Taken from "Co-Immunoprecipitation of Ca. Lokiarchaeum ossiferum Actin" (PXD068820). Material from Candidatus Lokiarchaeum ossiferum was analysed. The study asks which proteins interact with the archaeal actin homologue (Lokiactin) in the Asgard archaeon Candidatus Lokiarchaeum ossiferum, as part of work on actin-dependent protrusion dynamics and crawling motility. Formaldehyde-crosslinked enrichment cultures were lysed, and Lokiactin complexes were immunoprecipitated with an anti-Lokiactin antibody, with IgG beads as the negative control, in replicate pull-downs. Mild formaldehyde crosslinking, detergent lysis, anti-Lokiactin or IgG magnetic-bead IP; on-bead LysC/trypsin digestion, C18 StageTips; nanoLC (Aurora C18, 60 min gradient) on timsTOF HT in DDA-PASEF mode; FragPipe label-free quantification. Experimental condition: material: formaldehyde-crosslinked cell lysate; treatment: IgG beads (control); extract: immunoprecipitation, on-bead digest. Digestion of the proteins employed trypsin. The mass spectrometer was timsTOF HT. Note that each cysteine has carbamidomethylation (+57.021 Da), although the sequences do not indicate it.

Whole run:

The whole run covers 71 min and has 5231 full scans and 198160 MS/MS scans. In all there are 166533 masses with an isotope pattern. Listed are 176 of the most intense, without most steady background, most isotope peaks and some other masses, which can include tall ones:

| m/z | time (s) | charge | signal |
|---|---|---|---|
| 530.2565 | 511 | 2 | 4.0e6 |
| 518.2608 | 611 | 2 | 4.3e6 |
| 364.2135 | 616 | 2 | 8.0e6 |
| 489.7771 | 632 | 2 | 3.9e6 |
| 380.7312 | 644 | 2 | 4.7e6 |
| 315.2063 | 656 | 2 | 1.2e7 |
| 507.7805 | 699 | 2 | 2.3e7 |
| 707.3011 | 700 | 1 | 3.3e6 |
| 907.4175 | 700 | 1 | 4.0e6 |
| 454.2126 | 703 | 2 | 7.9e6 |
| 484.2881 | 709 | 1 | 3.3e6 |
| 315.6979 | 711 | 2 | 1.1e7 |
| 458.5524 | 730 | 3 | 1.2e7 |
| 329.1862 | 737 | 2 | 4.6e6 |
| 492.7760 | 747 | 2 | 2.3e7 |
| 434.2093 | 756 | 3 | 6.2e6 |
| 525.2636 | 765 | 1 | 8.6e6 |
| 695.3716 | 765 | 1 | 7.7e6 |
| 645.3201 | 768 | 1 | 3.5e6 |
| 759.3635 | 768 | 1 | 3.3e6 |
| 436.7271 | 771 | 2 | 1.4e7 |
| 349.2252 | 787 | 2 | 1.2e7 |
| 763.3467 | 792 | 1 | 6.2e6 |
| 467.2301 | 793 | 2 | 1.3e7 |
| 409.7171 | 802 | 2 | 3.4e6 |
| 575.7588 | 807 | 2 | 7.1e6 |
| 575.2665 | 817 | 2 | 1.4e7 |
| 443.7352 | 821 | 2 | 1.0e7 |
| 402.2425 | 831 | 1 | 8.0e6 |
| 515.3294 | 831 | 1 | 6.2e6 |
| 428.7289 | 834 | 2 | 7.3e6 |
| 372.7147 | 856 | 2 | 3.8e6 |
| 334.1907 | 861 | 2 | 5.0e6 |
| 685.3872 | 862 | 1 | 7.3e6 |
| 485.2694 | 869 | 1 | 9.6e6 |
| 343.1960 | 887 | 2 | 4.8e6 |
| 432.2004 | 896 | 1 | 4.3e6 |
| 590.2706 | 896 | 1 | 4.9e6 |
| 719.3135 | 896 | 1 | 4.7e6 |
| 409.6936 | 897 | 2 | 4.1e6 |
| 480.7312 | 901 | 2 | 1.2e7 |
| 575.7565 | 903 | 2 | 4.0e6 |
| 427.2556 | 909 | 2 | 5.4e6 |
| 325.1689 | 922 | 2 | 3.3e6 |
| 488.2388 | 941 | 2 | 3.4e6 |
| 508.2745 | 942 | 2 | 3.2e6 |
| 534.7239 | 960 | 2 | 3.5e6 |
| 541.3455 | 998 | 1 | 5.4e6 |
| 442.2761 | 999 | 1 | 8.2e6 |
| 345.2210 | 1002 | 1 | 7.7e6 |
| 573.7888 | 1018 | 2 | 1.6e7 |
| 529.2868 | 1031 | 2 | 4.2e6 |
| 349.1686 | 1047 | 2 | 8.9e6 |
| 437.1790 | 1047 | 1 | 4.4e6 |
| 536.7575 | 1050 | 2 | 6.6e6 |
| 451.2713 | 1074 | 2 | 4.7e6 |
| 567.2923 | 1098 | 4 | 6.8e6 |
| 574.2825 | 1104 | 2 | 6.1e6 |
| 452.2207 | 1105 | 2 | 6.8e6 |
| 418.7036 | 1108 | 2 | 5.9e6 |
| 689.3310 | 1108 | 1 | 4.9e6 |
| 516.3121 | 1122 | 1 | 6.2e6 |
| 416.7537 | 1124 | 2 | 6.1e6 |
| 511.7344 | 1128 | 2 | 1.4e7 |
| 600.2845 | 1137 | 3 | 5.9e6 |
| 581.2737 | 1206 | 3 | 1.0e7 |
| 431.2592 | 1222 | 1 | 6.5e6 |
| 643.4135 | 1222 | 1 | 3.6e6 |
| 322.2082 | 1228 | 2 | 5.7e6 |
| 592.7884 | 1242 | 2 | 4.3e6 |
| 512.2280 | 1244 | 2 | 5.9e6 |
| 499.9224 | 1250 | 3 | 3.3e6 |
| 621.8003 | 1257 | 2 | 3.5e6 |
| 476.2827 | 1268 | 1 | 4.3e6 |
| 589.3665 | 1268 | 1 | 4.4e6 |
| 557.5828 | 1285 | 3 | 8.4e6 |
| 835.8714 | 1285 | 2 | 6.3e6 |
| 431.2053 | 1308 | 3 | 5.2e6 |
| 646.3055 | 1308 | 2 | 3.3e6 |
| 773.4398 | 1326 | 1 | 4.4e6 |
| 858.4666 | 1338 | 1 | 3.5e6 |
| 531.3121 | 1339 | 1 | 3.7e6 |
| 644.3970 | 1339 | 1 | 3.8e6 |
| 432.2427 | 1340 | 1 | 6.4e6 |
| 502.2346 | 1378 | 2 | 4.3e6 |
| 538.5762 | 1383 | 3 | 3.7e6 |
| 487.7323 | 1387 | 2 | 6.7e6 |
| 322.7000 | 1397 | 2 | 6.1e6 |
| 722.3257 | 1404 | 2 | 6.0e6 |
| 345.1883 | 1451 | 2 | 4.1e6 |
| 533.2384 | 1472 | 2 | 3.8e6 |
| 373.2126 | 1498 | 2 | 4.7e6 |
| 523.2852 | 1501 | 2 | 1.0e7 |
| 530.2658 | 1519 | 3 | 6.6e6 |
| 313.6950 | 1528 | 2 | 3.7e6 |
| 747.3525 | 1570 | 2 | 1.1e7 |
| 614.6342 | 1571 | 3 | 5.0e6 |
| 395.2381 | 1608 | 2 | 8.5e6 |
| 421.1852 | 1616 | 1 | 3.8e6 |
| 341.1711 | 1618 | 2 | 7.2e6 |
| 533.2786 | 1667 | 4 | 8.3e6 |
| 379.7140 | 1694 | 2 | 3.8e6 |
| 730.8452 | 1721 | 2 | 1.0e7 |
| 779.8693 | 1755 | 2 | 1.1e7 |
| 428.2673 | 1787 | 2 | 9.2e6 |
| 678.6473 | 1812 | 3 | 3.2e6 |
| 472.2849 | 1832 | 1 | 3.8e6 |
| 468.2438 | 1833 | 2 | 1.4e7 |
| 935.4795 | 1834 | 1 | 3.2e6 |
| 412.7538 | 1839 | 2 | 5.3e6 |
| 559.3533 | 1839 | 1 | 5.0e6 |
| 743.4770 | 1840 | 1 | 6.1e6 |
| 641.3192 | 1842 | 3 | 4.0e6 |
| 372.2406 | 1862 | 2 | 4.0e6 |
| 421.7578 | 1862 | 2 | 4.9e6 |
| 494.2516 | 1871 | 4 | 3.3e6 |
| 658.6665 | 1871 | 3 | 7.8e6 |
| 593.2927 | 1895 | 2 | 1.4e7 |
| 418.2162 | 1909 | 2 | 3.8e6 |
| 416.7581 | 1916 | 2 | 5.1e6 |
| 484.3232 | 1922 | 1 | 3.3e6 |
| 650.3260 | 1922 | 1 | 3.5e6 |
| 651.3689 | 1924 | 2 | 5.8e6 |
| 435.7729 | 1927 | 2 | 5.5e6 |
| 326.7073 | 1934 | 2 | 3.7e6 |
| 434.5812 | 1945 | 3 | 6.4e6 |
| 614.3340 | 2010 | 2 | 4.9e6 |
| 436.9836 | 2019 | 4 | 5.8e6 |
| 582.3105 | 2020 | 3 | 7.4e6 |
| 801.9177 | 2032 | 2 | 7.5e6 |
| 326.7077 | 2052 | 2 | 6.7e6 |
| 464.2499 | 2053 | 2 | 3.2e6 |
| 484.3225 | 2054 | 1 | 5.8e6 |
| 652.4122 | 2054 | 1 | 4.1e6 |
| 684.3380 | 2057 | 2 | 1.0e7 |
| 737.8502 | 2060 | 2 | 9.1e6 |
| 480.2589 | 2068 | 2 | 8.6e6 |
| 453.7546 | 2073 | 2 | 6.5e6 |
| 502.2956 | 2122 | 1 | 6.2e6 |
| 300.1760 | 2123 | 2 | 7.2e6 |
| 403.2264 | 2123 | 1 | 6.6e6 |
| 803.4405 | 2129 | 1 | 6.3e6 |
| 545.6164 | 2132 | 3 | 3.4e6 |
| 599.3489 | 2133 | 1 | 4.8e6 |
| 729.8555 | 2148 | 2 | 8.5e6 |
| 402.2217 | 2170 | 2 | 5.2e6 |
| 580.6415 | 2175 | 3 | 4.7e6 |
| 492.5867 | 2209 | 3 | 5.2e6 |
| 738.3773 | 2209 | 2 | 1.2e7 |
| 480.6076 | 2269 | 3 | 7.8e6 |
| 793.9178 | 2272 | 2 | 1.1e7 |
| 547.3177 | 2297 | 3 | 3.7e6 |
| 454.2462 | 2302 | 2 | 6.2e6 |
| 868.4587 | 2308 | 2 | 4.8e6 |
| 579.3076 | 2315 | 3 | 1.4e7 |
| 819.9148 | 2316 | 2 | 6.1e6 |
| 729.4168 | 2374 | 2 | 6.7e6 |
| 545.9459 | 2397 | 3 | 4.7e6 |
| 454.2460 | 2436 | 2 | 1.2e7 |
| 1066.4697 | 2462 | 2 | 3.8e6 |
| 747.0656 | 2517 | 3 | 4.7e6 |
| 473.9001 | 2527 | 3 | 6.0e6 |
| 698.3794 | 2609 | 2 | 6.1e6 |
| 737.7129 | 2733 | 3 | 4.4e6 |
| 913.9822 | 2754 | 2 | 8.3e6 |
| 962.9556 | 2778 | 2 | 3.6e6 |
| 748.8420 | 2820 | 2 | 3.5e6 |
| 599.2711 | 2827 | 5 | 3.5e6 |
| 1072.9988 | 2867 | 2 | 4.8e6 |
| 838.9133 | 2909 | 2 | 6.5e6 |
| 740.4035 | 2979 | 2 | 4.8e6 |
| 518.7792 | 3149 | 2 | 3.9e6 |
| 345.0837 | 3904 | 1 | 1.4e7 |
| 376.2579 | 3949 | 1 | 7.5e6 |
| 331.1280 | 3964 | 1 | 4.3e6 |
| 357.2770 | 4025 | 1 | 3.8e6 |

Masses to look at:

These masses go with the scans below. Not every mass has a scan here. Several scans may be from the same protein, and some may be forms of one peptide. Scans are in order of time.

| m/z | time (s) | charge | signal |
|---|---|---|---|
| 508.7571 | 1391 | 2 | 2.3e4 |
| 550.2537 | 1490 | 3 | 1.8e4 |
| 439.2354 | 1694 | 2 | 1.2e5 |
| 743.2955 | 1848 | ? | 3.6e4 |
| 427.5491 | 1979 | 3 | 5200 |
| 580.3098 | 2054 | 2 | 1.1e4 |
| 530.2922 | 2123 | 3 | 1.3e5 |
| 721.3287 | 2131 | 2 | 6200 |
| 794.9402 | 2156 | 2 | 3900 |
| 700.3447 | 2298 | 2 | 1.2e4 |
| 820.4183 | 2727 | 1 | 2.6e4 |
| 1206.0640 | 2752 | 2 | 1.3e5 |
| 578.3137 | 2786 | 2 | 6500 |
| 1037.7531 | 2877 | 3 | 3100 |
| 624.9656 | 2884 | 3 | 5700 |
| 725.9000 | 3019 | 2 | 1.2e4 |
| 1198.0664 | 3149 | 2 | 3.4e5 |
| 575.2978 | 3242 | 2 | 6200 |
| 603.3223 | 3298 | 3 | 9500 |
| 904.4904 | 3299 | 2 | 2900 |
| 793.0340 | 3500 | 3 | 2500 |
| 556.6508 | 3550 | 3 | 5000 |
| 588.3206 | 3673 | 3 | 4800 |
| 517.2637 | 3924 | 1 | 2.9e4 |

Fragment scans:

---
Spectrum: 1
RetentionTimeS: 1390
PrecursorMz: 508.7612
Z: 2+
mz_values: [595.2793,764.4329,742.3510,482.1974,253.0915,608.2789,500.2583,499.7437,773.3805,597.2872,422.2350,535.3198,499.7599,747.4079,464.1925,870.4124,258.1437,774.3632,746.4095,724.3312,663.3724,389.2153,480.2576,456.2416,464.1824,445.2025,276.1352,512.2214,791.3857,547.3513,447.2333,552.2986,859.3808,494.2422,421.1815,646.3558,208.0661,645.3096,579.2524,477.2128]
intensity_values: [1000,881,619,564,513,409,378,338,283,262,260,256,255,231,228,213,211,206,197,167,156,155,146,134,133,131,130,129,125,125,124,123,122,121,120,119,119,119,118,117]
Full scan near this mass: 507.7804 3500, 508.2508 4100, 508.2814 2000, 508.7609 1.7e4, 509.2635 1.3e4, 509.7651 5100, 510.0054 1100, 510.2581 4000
Ranked matches:
* DHTQLFQK, probability 0.99
Source protein: DNA-directed RNA polymerase subunit Rpo3 (rpo3, A0ABY6HYW1)
Ion assignments: [(253.0915, "b2"), (258.1437, "y2-NH3"), (389.2153, "QLF internal"), (422.2350, "y3"), (464.1925, "b4-H2O"), (482.1974, "b4"), (499.7599, "prec-H2O²⁺"), (500.2583, "prec-NH3²⁺"), (535.3198, "y4"), (595.2793, "b5"), (646.3558, "y5-NH3"), (663.3724, "y5"), (724.3312, "b6-H2O"), (742.3510, "b6"), (746.4095, "y6-H2O"), (747.4079, "y6-NH3"), (764.4329, "y6"), (870.4124, "b7")]

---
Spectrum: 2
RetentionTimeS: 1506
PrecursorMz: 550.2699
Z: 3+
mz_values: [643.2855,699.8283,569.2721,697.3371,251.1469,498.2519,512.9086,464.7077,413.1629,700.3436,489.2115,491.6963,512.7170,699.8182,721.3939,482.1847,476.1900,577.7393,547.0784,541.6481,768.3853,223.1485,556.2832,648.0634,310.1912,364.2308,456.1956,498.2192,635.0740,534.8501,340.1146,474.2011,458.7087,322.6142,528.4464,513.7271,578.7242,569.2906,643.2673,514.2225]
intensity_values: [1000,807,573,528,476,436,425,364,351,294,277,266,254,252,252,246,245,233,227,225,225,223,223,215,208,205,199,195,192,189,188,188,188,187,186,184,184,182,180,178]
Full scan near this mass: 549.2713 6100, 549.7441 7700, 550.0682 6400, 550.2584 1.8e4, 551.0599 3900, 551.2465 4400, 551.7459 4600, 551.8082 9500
Ranked matches:
* LHIIEDCAQAHDAR, probability 0.99
Source protein: UDP-4-amino-4-deoxy-L-arabinose--oxoglutarate aminotransferase (NEF87_003602, A0ABY6HYB9)
Ion assignments: [(251.1469, "b2"), (364.2308, "b3"), (456.1956, "y8-NH3²⁺"), (464.7077, "y8²⁺"), (498.2519, "y4"), (569.2721, "y5"), (577.7393, "y10-H2O²⁺"), (643.2855, "y11²⁺"), (697.3371, "y6"), (699.8283, "y12²⁺"), (721.3939, "b6"), (768.3853, "y7")]

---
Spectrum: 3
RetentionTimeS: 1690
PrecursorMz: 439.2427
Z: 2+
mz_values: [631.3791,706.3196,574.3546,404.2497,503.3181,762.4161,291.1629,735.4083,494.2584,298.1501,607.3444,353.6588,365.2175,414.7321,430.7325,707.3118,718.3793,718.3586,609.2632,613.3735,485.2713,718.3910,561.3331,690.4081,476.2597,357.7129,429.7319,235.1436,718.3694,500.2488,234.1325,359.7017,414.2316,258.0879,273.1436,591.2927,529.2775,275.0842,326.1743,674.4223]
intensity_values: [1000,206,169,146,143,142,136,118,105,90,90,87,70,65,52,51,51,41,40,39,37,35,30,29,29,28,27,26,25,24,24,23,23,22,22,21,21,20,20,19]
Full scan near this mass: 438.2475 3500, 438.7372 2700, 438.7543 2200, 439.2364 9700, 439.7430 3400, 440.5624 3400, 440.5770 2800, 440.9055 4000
Ranked matches:
* AAQIEFAK, probability 0.90
Source protein: LL-diaminopimelate aminotransferase (NEF87_000606, A0ABY6HLD2)
Ion assignments: [(365.2175, "y3"), (430.7325, "prec-NH3²⁺"), (476.2597, "y4-H2O"), (494.2584, "y4"), (607.3444, "y5"), (718.3793, "y6-NH3"), (735.4083, "y6")]

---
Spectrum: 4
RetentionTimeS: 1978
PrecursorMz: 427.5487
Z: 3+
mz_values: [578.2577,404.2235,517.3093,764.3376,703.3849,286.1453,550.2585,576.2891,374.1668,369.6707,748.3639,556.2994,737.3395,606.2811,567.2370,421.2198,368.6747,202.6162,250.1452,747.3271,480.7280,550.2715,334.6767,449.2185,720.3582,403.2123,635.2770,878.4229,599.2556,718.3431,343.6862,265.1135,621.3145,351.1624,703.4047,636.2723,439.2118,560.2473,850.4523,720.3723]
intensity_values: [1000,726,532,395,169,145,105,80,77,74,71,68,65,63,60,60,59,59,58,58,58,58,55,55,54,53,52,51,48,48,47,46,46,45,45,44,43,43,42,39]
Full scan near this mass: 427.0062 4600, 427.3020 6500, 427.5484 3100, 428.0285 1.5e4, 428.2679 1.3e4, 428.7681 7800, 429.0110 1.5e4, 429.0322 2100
Ranked matches:
* ERYEWLTQR, probability 0.99
Source protein: PhzF family phenazine biosynthesis protein (NEF87_003859, A0ABY6HVN8)
Ion assignments: [(202.6162, "y3²⁺"), (286.1453, "b2"), (343.6862, "y5-NH3²⁺"), (404.2235, "y3"), (421.2198, "a3"), (439.2118, "b6²⁺"), (449.2185, "b3"), (480.7280, "b7-H2O²⁺"), (517.3093, "y4"), (550.2585, "a4"), (560.2473, "b4-H2O"), (578.2577, "b4"), (703.3849, "y5"), (764.3376, "b5")]

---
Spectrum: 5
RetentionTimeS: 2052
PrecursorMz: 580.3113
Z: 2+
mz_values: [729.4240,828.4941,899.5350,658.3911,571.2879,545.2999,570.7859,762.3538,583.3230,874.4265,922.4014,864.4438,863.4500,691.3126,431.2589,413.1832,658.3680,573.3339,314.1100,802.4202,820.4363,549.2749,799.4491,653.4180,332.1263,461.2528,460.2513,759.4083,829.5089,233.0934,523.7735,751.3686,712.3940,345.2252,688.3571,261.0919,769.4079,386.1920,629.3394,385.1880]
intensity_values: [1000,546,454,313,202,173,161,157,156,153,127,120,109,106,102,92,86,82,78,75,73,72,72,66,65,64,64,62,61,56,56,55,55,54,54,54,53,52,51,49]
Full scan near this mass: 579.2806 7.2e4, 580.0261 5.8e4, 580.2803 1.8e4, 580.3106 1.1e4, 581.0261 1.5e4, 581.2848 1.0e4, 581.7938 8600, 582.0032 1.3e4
Ranked matches:
* EMAVALNANVK, probability 0.99
Source protein: Lsm C-terminal domain-containing protein (NEF87_002180, A0ABY6HQV7)
Ion assignments: [(233.0934, "a2"), (261.0919, "b2"), (332.1263, "b3"), (413.1832, "b4-H2O"), (431.2589, "y4"), (545.2999, "y5"), (658.3911, "y6"), (712.3940, "y7-NH3"), (729.4240, "y7"), (828.4941, "y8"), (899.5350, "y9")]

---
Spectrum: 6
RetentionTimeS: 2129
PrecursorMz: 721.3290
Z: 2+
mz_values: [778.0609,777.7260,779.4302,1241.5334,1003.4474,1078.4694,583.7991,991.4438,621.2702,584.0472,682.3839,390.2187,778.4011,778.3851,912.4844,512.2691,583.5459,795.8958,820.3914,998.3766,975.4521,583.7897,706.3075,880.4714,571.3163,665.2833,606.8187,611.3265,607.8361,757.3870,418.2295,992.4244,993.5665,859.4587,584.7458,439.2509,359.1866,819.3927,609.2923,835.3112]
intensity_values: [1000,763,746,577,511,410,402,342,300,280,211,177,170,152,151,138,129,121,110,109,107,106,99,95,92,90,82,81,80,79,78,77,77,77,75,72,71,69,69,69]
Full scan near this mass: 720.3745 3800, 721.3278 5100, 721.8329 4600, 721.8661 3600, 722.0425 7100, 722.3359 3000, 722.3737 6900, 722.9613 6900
Ranked matches:
* TVYSGDLESMDPK, probability 0.99
Source protein: DNA-directed RNA polymerase subunit Rpo3 (rpo3, A0ABY6HYW1)
Ion assignments: [(621.2702, "y11²⁺"), (706.3075, "y6"), (819.3927, "y7"), (991.4438, "y9"), (1078.4694, "y10"), (1241.5334, "y11")]

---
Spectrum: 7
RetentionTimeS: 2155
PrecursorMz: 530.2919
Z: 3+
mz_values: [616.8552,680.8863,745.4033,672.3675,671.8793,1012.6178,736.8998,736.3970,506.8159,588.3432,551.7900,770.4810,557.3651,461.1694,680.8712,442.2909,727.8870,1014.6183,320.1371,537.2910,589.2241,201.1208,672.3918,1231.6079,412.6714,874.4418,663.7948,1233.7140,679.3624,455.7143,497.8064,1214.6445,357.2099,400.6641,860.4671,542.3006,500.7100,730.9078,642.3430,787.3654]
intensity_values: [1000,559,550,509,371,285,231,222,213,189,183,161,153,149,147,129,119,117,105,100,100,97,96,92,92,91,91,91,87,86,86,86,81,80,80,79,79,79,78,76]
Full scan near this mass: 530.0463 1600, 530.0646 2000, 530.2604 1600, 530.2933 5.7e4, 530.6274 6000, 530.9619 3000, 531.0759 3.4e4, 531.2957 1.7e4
Ranked matches:
* VEQGYEIGRPSLIK, probability 0.99
Source protein: PhzF family phenazine biosynthesis protein (NEF87_003859, A0ABY6HVN8)
Ion assignments: [(201.1208, "a2"), (442.2909, "y8²⁺"), (497.8064, "y9-H2O²⁺"), (506.8159, "y9²⁺"), (557.3651, "y5"), (588.3432, "y10²⁺"), (616.8552, "y11²⁺"), (671.8793, "y12-H2O²⁺"), (672.3675, "y12-NH3²⁺"), (680.8863, "y12²⁺"), (736.3970, "y13-H2O²⁺"), (736.8998, "y13-NH3²⁺"), (745.4033, "y13²⁺"), (770.4810, "y7"), (1012.6178, "y9")]

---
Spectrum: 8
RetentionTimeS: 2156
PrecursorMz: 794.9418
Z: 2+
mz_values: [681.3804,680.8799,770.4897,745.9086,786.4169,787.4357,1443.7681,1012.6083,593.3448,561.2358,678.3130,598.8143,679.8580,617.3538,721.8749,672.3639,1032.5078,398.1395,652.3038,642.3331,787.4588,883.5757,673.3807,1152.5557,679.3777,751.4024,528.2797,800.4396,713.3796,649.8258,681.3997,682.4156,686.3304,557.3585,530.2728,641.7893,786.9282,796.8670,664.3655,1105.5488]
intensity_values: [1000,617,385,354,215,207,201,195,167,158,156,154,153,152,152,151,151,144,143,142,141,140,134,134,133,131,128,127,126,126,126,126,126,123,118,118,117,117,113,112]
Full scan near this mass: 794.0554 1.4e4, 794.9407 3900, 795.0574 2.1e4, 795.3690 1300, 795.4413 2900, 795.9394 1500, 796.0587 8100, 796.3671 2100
The same neutral mass as scan 7, at another charge and at about the same time. Recurring here: that scan's y5, y7, y9 and y12²⁺.
Ranked matches:
* VEQGYEIGRPSLIK, probability 0.90
Source protein: PhzF family phenazine biosynthesis protein (NEF87_003859, A0ABY6HVN8)
Ion assignments: [(557.3585, "y5"), (672.3639, "y12-NH3²⁺"), (680.8799, "y12²⁺"), (681.3804, "y12²⁺ M+1"), (713.3796, "b13-NH3²⁺"), (721.8749, "b13²⁺"), (770.4897, "y7"), (786.4169, "prec-NH3²⁺"), (883.5757, "y8"), (1012.6083, "y9"), (1032.5078, "b9")]

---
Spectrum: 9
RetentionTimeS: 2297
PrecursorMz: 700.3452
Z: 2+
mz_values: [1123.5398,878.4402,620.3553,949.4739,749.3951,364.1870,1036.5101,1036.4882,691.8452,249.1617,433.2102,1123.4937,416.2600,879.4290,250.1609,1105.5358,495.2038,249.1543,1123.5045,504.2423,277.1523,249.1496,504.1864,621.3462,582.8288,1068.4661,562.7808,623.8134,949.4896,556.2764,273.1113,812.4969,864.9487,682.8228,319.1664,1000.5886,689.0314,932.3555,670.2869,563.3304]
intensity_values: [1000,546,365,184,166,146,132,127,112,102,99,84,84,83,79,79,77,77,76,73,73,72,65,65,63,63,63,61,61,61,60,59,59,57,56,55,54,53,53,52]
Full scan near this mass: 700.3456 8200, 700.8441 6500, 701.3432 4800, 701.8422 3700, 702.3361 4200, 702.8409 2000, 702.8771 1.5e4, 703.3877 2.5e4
Ranked matches:
* YISSAEEGFQIR, probability 0.99
Source protein: PhzF family phenazine biosynthesis protein (NEF87_003859, A0ABY6HVN8)
Ion assignments: [(249.1617, "a2"), (277.1523, "b2"), (364.1870, "b3"), (416.2600, "y3"), (433.2102, "b4-H2O"), (504.2423, "b5-H2O"), (563.3304, "y4"), (620.3553, "y5"), (749.3951, "y6"), (878.4402, "y7"), (949.4739, "y8"), (1036.5101, "y9"), (1105.5358, "y10-H2O"), (1123.5398, "y10")]

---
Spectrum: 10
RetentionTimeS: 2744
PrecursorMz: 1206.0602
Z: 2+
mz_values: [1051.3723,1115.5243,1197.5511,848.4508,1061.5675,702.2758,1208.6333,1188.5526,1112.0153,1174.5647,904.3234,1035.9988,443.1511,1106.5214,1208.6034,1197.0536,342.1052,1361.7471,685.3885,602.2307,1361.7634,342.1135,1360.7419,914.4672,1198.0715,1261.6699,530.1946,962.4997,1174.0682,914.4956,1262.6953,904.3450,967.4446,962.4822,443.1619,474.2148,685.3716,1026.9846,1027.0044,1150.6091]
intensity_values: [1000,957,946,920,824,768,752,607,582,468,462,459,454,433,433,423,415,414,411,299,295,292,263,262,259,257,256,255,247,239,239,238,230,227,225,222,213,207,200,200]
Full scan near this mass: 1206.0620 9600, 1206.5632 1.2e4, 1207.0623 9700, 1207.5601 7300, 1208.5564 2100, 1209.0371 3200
Ranked matches:
* STGKPTLYNVSLIM(+15.99)SDTGSTCY, probability 0.40
Ion assignments: [(342.1135, "y2"), (443.1619, "y3"), (530.1946, "y4"), (685.3885, "b7"), (848.4508, "b8"), (962.4997, "b9"), (1026.9846, "b20-NH3²⁺"), (1061.5675, "b10"), (1106.5214, "b21-H2O²⁺"), (1112.0153, "y20²⁺"), (1115.5243, "b21²⁺"), (1174.0682, "prec-CH4SO²⁺"), (1174.5647, "prec-CH4SO²⁺ M+1"), (1197.0536, "prec-H2O²⁺"), (1197.5511, "prec-NH3²⁺"), (1261.6699, "b12")]

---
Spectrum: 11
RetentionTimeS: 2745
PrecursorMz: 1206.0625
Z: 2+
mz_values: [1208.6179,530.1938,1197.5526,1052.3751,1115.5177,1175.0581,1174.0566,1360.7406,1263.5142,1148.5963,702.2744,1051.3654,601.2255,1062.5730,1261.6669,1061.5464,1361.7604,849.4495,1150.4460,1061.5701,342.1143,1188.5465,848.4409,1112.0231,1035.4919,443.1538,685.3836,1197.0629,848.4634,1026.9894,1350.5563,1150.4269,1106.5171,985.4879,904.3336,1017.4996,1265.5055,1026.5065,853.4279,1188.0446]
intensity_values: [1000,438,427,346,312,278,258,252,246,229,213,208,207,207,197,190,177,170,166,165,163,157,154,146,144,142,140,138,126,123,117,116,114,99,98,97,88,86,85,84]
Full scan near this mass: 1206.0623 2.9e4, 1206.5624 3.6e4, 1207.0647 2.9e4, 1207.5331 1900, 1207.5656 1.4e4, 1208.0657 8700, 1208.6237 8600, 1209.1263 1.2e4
Ranked matches:
* STGKPTLYNVSLIM(+15.99)SDTGSTCY, probability 0.40
Ion assignments: [(342.1143, "y2"), (443.1538, "y3"), (530.1938, "y4"), (685.3836, "b7"), (848.4409, "b8"), (853.4279, "b16-H2O²⁺"), (1026.5065, "b20-H2O²⁺"), (1026.9894, "b20-NH3²⁺"), (1035.4919, "b20²⁺"), (1061.5701, "b10"), (1062.5730, "b10 M+1"), (1106.5171, "b21-H2O²⁺"), (1112.0231, "y20²⁺"), (1115.5177, "b21²⁺"), (1148.5963, "b11"), (1150.4460, "y10"), (1174.0566, "prec-CH4SO²⁺"), (1197.0629, "prec-H2O²⁺"), (1197.5526, "prec-NH3²⁺"), (1261.6669, "b12"), (1263.5142, "y11"), (1350.5563, "y12")]

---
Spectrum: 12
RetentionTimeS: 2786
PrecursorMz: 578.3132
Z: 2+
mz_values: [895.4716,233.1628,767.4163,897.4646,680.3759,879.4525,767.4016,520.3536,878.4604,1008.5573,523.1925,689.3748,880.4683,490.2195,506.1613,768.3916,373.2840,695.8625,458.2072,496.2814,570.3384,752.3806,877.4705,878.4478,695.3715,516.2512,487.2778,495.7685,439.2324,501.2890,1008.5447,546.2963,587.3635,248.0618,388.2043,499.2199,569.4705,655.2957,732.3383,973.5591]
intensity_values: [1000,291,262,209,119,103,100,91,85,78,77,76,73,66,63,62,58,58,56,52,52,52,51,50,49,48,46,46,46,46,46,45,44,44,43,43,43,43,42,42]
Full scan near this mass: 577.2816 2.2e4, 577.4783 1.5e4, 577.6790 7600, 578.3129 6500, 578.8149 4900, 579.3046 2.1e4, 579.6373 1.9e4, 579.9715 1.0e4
Ranked matches:
* FIQSCFLIK, probability 0.99
Source protein: PhzF family phenazine biosynthesis protein (NEF87_003859, A0ABY6HVN8)
Ion assignments: [(233.1628, "a2"), (373.2840, "y3"), (439.2324, "y7-H2O²⁺"), (495.7685, "y8-H2O²⁺"), (520.3536, "y4"), (680.3759, "y5"), (767.4163, "y6"), (877.4705, "y7-H2O"), (878.4478, "y7-NH3"), (895.4716, "y7"), (1008.5573, "y8")]

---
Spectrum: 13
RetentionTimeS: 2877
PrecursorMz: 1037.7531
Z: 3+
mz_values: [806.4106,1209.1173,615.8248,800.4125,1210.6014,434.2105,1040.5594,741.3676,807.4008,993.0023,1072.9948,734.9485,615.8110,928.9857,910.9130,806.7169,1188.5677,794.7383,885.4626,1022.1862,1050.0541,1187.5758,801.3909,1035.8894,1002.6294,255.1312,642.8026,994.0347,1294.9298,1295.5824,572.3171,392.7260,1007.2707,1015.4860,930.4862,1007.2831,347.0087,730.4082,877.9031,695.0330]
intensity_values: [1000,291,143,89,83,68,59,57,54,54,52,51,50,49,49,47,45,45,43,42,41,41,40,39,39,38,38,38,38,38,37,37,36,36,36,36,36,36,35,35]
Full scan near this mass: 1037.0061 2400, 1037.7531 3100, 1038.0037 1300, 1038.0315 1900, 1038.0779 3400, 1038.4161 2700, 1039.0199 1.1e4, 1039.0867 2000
Ranked matches: not identified

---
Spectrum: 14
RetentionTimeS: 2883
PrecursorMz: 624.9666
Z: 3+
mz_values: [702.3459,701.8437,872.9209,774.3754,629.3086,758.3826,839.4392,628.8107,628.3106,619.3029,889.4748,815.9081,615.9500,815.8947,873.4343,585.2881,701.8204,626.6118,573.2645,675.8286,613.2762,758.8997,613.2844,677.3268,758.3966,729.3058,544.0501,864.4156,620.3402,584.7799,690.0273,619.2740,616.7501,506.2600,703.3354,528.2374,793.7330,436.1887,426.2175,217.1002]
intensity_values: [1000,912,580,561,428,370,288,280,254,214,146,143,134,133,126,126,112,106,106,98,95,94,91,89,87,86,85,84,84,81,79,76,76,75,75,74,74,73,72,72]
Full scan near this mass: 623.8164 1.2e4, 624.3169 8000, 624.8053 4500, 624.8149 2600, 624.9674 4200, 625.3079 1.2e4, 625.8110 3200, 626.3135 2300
Ranked matches:
* GANDLFSASHVPEEMLR, probability 0.99
Source protein: ADP-dependent ribose-1-phosphate kinase (NEF87_001482, A0ABY6HNW8)
Ion assignments: [(619.3029, "prec-NH3³⁺"), (628.3106, "y11²⁺"), (628.8107, "y11²⁺ M+1"), (629.3086, "y11²⁺ M+2"), (677.3268, "y5"), (701.8437, "y12²⁺"), (702.3459, "y12²⁺ M+1"), (758.3826, "y13²⁺"), (774.3754, "y6"), (815.8947, "y14²⁺"), (864.4156, "y15-NH3²⁺"), (872.9209, "y15²⁺"), (873.4343, "y7")]

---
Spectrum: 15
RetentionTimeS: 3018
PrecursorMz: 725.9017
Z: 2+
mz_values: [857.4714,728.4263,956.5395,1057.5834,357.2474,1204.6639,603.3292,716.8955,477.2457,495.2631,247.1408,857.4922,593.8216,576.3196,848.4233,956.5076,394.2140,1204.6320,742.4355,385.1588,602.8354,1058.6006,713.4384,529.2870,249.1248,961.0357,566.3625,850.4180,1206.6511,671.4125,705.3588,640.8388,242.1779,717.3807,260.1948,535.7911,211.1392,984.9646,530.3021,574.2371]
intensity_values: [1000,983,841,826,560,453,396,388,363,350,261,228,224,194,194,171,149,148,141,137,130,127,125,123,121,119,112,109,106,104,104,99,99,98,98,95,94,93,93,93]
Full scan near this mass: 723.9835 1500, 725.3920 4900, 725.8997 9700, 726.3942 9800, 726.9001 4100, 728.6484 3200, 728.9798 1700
Ranked matches:
* FVFTVEGSGAVPLK, probability 0.99
Source protein: DNA-directed RNA polymerase subunit Rpo3 (rpo3, A0ABY6HYW1)
Ion assignments: [(247.1408, "b2"), (249.1248, "FT internal"), (260.1948, "y2"), (357.2474, "y3"), (394.2140, "b3"), (477.2457, "b4-H2O"), (495.2631, "b4"), (576.3196, "b5-H2O"), (593.8216, "y12-H2O²⁺"), (602.8354, "y12²⁺"), (671.4125, "y7"), (705.3588, "b6-H2O"), (716.8955, "prec-H2O²⁺"), (717.3807, "prec-NH3²⁺"), (728.4263, "y8"), (857.4714, "y9"), (956.5395, "y10"), (1057.5834, "y11"), (1204.6639, "y12")]

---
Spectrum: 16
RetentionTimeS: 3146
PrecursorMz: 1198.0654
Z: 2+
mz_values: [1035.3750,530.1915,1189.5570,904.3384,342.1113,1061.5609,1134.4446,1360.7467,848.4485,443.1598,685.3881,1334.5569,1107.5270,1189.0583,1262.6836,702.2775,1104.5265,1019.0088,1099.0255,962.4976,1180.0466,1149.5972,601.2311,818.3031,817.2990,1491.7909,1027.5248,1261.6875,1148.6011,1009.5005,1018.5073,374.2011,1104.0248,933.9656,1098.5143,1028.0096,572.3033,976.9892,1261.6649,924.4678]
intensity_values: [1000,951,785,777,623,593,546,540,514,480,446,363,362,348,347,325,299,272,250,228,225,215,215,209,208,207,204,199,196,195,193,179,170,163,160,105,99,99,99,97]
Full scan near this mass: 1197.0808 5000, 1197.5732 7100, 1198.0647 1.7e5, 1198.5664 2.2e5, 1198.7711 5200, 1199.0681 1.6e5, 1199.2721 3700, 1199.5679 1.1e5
Ranked matches:
* STGKPTLYNVSLIMSDTGSTCY, probability 0.75
Ion assignments: [(342.1113, "y2"), (374.2011, "b4"), (443.1598, "y3"), (530.1915, "y4"), (572.3033, "b6"), (685.3881, "b7"), (848.4485, "b8"), (924.4678, "b18-H2O²⁺"), (962.4976, "b9"), (976.9892, "b19²⁺"), (1018.5073, "b20-H2O²⁺"), (1019.0088, "b20-NH3²⁺"), (1027.5248, "b20²⁺"), (1061.5609, "b10"), (1098.5143, "b21-H2O²⁺"), (1099.0255, "b21-NH3²⁺"), (1104.0248, "y20²⁺"), (1104.5265, "y20²⁺ M+1"), (1107.5270, "b21²⁺"), (1134.4446, "y10"), (1148.6011, "b11"), (1149.5972, "b11 M+1"), (1189.0583, "prec-H2O²⁺"), (1189.5570, "prec-NH3²⁺"), (1261.6875, "b12"), (1334.5569, "y12")]

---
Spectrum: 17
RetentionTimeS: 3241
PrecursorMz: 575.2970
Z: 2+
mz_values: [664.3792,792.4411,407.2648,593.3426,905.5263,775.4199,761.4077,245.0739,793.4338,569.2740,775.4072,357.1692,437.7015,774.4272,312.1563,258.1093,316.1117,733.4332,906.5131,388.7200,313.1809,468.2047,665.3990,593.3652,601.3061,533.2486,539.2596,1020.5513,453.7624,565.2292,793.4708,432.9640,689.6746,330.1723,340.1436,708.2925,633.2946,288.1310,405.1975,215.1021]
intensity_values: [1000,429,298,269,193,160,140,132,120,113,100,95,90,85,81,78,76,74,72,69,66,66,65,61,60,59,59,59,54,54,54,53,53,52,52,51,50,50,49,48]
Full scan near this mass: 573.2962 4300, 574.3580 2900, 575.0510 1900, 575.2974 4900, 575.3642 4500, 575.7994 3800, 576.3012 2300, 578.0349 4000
Ranked matches:
* EDLQAWFLK, probability 0.99
Source protein: LL-diaminopimelate aminotransferase (NEF87_000606, A0ABY6HLD2)
Ion assignments: [(245.0739, "b2"), (407.2648, "y3"), (468.2047, "b4-H2O"), (533.2486, "QAWF internal"), (593.3426, "y4"), (664.3792, "y5"), (775.4199, "y6-NH3"), (792.4411, "y6"), (905.5263, "y7"), (1020.5513, "y8")]

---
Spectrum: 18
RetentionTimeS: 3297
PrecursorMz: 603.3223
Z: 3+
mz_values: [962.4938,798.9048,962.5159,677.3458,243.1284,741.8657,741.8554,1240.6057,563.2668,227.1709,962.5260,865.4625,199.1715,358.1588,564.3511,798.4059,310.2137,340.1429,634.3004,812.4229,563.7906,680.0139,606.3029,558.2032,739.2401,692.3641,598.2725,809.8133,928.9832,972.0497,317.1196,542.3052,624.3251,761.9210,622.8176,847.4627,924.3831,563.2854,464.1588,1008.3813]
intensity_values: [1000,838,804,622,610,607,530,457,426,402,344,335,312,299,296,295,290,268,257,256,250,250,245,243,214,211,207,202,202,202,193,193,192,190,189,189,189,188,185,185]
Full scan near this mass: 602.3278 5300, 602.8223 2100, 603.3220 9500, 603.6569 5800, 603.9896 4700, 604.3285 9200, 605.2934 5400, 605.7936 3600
Ranked matches:
* VILEIDYPTHFYIGK, probability 0.99
Source protein: Lsm C-terminal domain-containing protein (NEF87_002180, A0ABY6HQV7)
Ion assignments: [(358.1588, "EID internal"), (563.2854, "y9²⁺"), (563.7906, "y9²⁺ M+1"), (677.3458, "y11²⁺"), (741.8657, "y12²⁺"), (798.4059, "y13²⁺"), (847.4627, "y7-H2O"), (865.4625, "y7"), (962.5159, "y8"), (1240.6057, "y10")]

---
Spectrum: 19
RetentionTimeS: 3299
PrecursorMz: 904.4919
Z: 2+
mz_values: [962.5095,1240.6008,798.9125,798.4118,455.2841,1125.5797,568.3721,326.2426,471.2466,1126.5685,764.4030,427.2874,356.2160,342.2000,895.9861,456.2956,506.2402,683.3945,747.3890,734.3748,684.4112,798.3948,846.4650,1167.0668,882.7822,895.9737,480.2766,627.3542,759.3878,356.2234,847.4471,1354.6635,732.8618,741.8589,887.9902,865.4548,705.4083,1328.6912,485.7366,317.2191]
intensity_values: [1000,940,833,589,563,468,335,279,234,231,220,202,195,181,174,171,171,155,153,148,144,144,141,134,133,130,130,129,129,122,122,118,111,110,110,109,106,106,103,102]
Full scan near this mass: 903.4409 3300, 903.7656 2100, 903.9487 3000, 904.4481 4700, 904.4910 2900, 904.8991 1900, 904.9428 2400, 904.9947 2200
Same neutral mass as scan 18, in a different charge state and at about the same time. Recurring here: that scan's y7, y8, y10, y12²⁺ and y13²⁺.
Ranked matches:
* VILEIDYPTHFYIGK, probability 0.99
Source protein: Lsm C-terminal domain-containing protein (NEF87_002180, A0ABY6HQV7)
Ion assignments: [(317.2191, "y3"), (326.2426, "b3"), (356.2160, "ILE internal"), (455.2841, "b4"), (471.2466, "LEID internal"), (480.2766, "y4"), (568.3721, "b5"), (627.3542, "y5"), (683.3945, "b6"), (732.8618, "y12-H2O²⁺"), (741.8589, "y12²⁺"), (747.3890, "y6-NH3"), (759.3878, "PTHFYI internal"), (764.4030, "y6"), (798.4118, "y13²⁺"), (798.9125, "y13²⁺ M+1"), (846.4650, "b7"), (847.4471, "y7-H2O"), (865.4548, "y7"), (895.9737, "prec-NH3²⁺"), (962.5095, "y8"), (1125.5797, "y9"), (1240.6008, "y10"), (1328.6912, "b11")]

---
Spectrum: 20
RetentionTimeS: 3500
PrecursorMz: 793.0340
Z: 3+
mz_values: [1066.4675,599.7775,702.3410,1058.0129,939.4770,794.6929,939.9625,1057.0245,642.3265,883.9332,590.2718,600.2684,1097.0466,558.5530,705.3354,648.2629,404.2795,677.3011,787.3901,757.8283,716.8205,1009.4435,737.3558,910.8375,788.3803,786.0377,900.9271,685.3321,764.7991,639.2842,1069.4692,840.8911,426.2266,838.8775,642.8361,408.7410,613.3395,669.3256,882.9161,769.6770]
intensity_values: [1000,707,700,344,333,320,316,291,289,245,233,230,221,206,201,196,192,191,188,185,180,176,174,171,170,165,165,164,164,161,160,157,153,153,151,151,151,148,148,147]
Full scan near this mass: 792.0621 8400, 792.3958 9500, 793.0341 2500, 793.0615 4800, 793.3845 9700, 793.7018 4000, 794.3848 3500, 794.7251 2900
Ranked matches:
* IDNQHTGIFGDIGCFSFYGTK, probability 0.60
Source protein: UDP-4-amino-4-deoxy-L-arabinose--oxoglutarate aminotransferase (NEF87_003602, A0ABY6HYB9), if the peptide is right
Ion assignments: [(590.2718, "y10²⁺"), (599.7775, "b11²⁺"), (639.2842, "y11-NH3²⁺"), (702.3410, "y6"), (1009.4435, "y8"), (1066.4675, "y9")]

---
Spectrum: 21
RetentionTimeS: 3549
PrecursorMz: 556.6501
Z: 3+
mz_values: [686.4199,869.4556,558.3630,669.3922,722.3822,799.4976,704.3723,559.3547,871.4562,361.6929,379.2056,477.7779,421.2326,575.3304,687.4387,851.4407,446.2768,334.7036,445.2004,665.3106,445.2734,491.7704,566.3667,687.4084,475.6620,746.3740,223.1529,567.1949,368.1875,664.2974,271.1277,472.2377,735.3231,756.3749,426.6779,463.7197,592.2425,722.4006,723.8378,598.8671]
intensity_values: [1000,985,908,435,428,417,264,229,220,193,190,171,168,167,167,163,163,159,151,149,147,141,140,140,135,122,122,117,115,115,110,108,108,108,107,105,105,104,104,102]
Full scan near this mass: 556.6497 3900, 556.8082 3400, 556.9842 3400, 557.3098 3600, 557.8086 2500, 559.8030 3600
Ranked matches:
* IHQLTEFLQIAIGGK, probability 0.90
Source protein: PhzF family phenazine biosynthesis protein (NEF87_003859, A0ABY6HVN8)
Ion assignments: [(223.1529, "a2"), (361.6929, "b6²⁺"), (379.2056, "b3"), (445.2734, "y5"), (472.2377, "QLTE internal"), (491.7704, "b8²⁺"), (558.3630, "y6"), (575.3304, "b5-H2O"), (669.3922, "y7-NH3"), (686.4199, "y7"), (704.3723, "b6-H2O"), (722.3822, "b6"), (799.4976, "y8"), (851.4407, "b7-H2O"), (869.4556, "b7")]

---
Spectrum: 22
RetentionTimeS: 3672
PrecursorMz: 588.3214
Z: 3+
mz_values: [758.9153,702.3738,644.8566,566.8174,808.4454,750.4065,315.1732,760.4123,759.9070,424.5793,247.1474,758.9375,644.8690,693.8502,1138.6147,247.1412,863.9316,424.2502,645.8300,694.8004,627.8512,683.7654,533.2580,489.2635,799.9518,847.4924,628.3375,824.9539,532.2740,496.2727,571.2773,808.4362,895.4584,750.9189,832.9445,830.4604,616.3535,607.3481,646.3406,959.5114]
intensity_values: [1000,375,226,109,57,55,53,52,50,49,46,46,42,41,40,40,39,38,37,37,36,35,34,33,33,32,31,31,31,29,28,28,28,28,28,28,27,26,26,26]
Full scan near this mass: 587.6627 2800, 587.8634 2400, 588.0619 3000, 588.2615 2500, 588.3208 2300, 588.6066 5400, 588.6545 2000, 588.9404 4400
Ranked matches:
* FVLDGVGVELANAFRR, probability 0.90
Source protein: DNA-directed RNA polymerase subunit Rpo3 (rpo3, A0ABY6HYW1)
Ion assignments: [(247.1412, "b2"), (424.2502, "y7²⁺"), (532.2740, "b5"), (566.8174, "y10²⁺"), (607.3481, "y11-H2O²⁺"), (616.3535, "y11²⁺"), (644.8566, "y12²⁺"), (646.3406, "y5-NH3"), (693.8502, "y13-NH3²⁺"), (702.3738, "y13²⁺"), (750.4065, "y14-NH3²⁺"), (758.9153, "y14²⁺"), (799.9518, "y15-NH3²⁺"), (808.4454, "y15²⁺"), (830.4604, "y7-NH3"), (847.4924, "y7"), (959.5114, "y8-NH3")]

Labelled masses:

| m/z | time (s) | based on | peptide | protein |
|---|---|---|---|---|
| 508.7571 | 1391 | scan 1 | DHTQLFQK | rpo3 |
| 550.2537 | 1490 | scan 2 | LHIIEDCAQAHDAR | UDP-4-amino-4-deoxy-L-arabinose--oxoglutarate aminotransferase (A0ABY6HYB9) |
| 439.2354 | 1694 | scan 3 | AAQIEFAK | LL-diaminopimelate aminotransferase (A0ABY6HLD2) |
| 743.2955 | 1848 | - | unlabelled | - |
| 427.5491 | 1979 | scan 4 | ERYEWLTQR | PhzF family phenazine biosynthesis protein (A0ABY6HVN8) |
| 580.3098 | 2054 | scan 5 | EMAVALNANVK | Lsm C-terminal domain-containing protein (A0ABY6HQV7) |
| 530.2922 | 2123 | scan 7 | VEQGYEIGRPSLIK | PhzF family phenazine biosynthesis protein (A0ABY6HVN8) |
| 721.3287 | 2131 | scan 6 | TVYSGDLESMDPK | rpo3 |
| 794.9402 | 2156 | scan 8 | VEQGYEIGRPSLIK | PhzF family phenazine biosynthesis protein (A0ABY6HVN8) |
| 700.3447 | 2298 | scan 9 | YISSAEEGFQIR | PhzF family phenazine biosynthesis protein (A0ABY6HVN8) |
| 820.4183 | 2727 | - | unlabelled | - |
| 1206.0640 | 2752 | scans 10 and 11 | STGKPTLYNVSLIM(+15.99)SDTGSTCY (only a guess) | - |
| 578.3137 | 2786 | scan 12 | FIQSCFLIK | PhzF family phenazine biosynthesis protein (A0ABY6HVN8) |
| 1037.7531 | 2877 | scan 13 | unlabelled | - |
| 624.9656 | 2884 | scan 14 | GANDLFSASHVPEEMLR | ADP-dependent ribose-1-phosphate kinase (A0ABY6HNW8) |
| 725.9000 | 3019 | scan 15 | FVFTVEGSGAVPLK | rpo3 |
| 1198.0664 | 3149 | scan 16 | STGKPTLYNVSLIMSDTGSTCY (uncertain) | - |
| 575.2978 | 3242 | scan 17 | EDLQAWFLK | LL-diaminopimelate aminotransferase (A0ABY6HLD2) |
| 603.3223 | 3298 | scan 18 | VILEIDYPTHFYIGK | Lsm C-terminal domain-containing protein (A0ABY6HQV7) |
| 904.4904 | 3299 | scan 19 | VILEIDYPTHFYIGK | Lsm C-terminal domain-containing protein (A0ABY6HQV7) |
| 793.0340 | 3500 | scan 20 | IDNQHTGIFGDIGCFSFYGTK (uncertain) | UDP-4-amino-4-deoxy-L-arabinose--oxoglutarate aminotransferase (A0ABY6HYB9), if the peptide is right |
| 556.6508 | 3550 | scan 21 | IHQLTEFLQIAIGGK | PhzF family phenazine biosynthesis protein (A0ABY6HVN8) |
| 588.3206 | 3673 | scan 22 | FVLDGVGVELANAFRR | rpo3 |
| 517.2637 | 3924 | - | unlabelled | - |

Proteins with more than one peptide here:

- Scans 1, 6, 15 and 22: 4 peptides of DNA-directed RNA polymerase subunit Rpo3 (rpo3, A0ABY6HYW1). These scans cover residues 50-65, 141-153, 223-230 and 269-282 of its 318 residues.
- Scans 3 and 17: 2 peptides of LL-diaminopimelate aminotransferase (NEF87_000606, A0ABY6HLD2). These scans cover residues 31-38 and 317-325 of its 448 residues.
- Scans 4, 7, 8, 9, 12 and 21: 5 peptides of PhzF family phenazine biosynthesis protein (NEF87_003859, A0ABY6HVN8). These scans cover residues 43-51, 174-182, 233-258 and 261-275 of its 285 residues.
- Scans 5, 18 and 19: 2 peptides of Lsm C-terminal domain-containing protein (NEF87_002180, A0ABY6HQV7). These scans cover residues 12-37 of its 148 residues.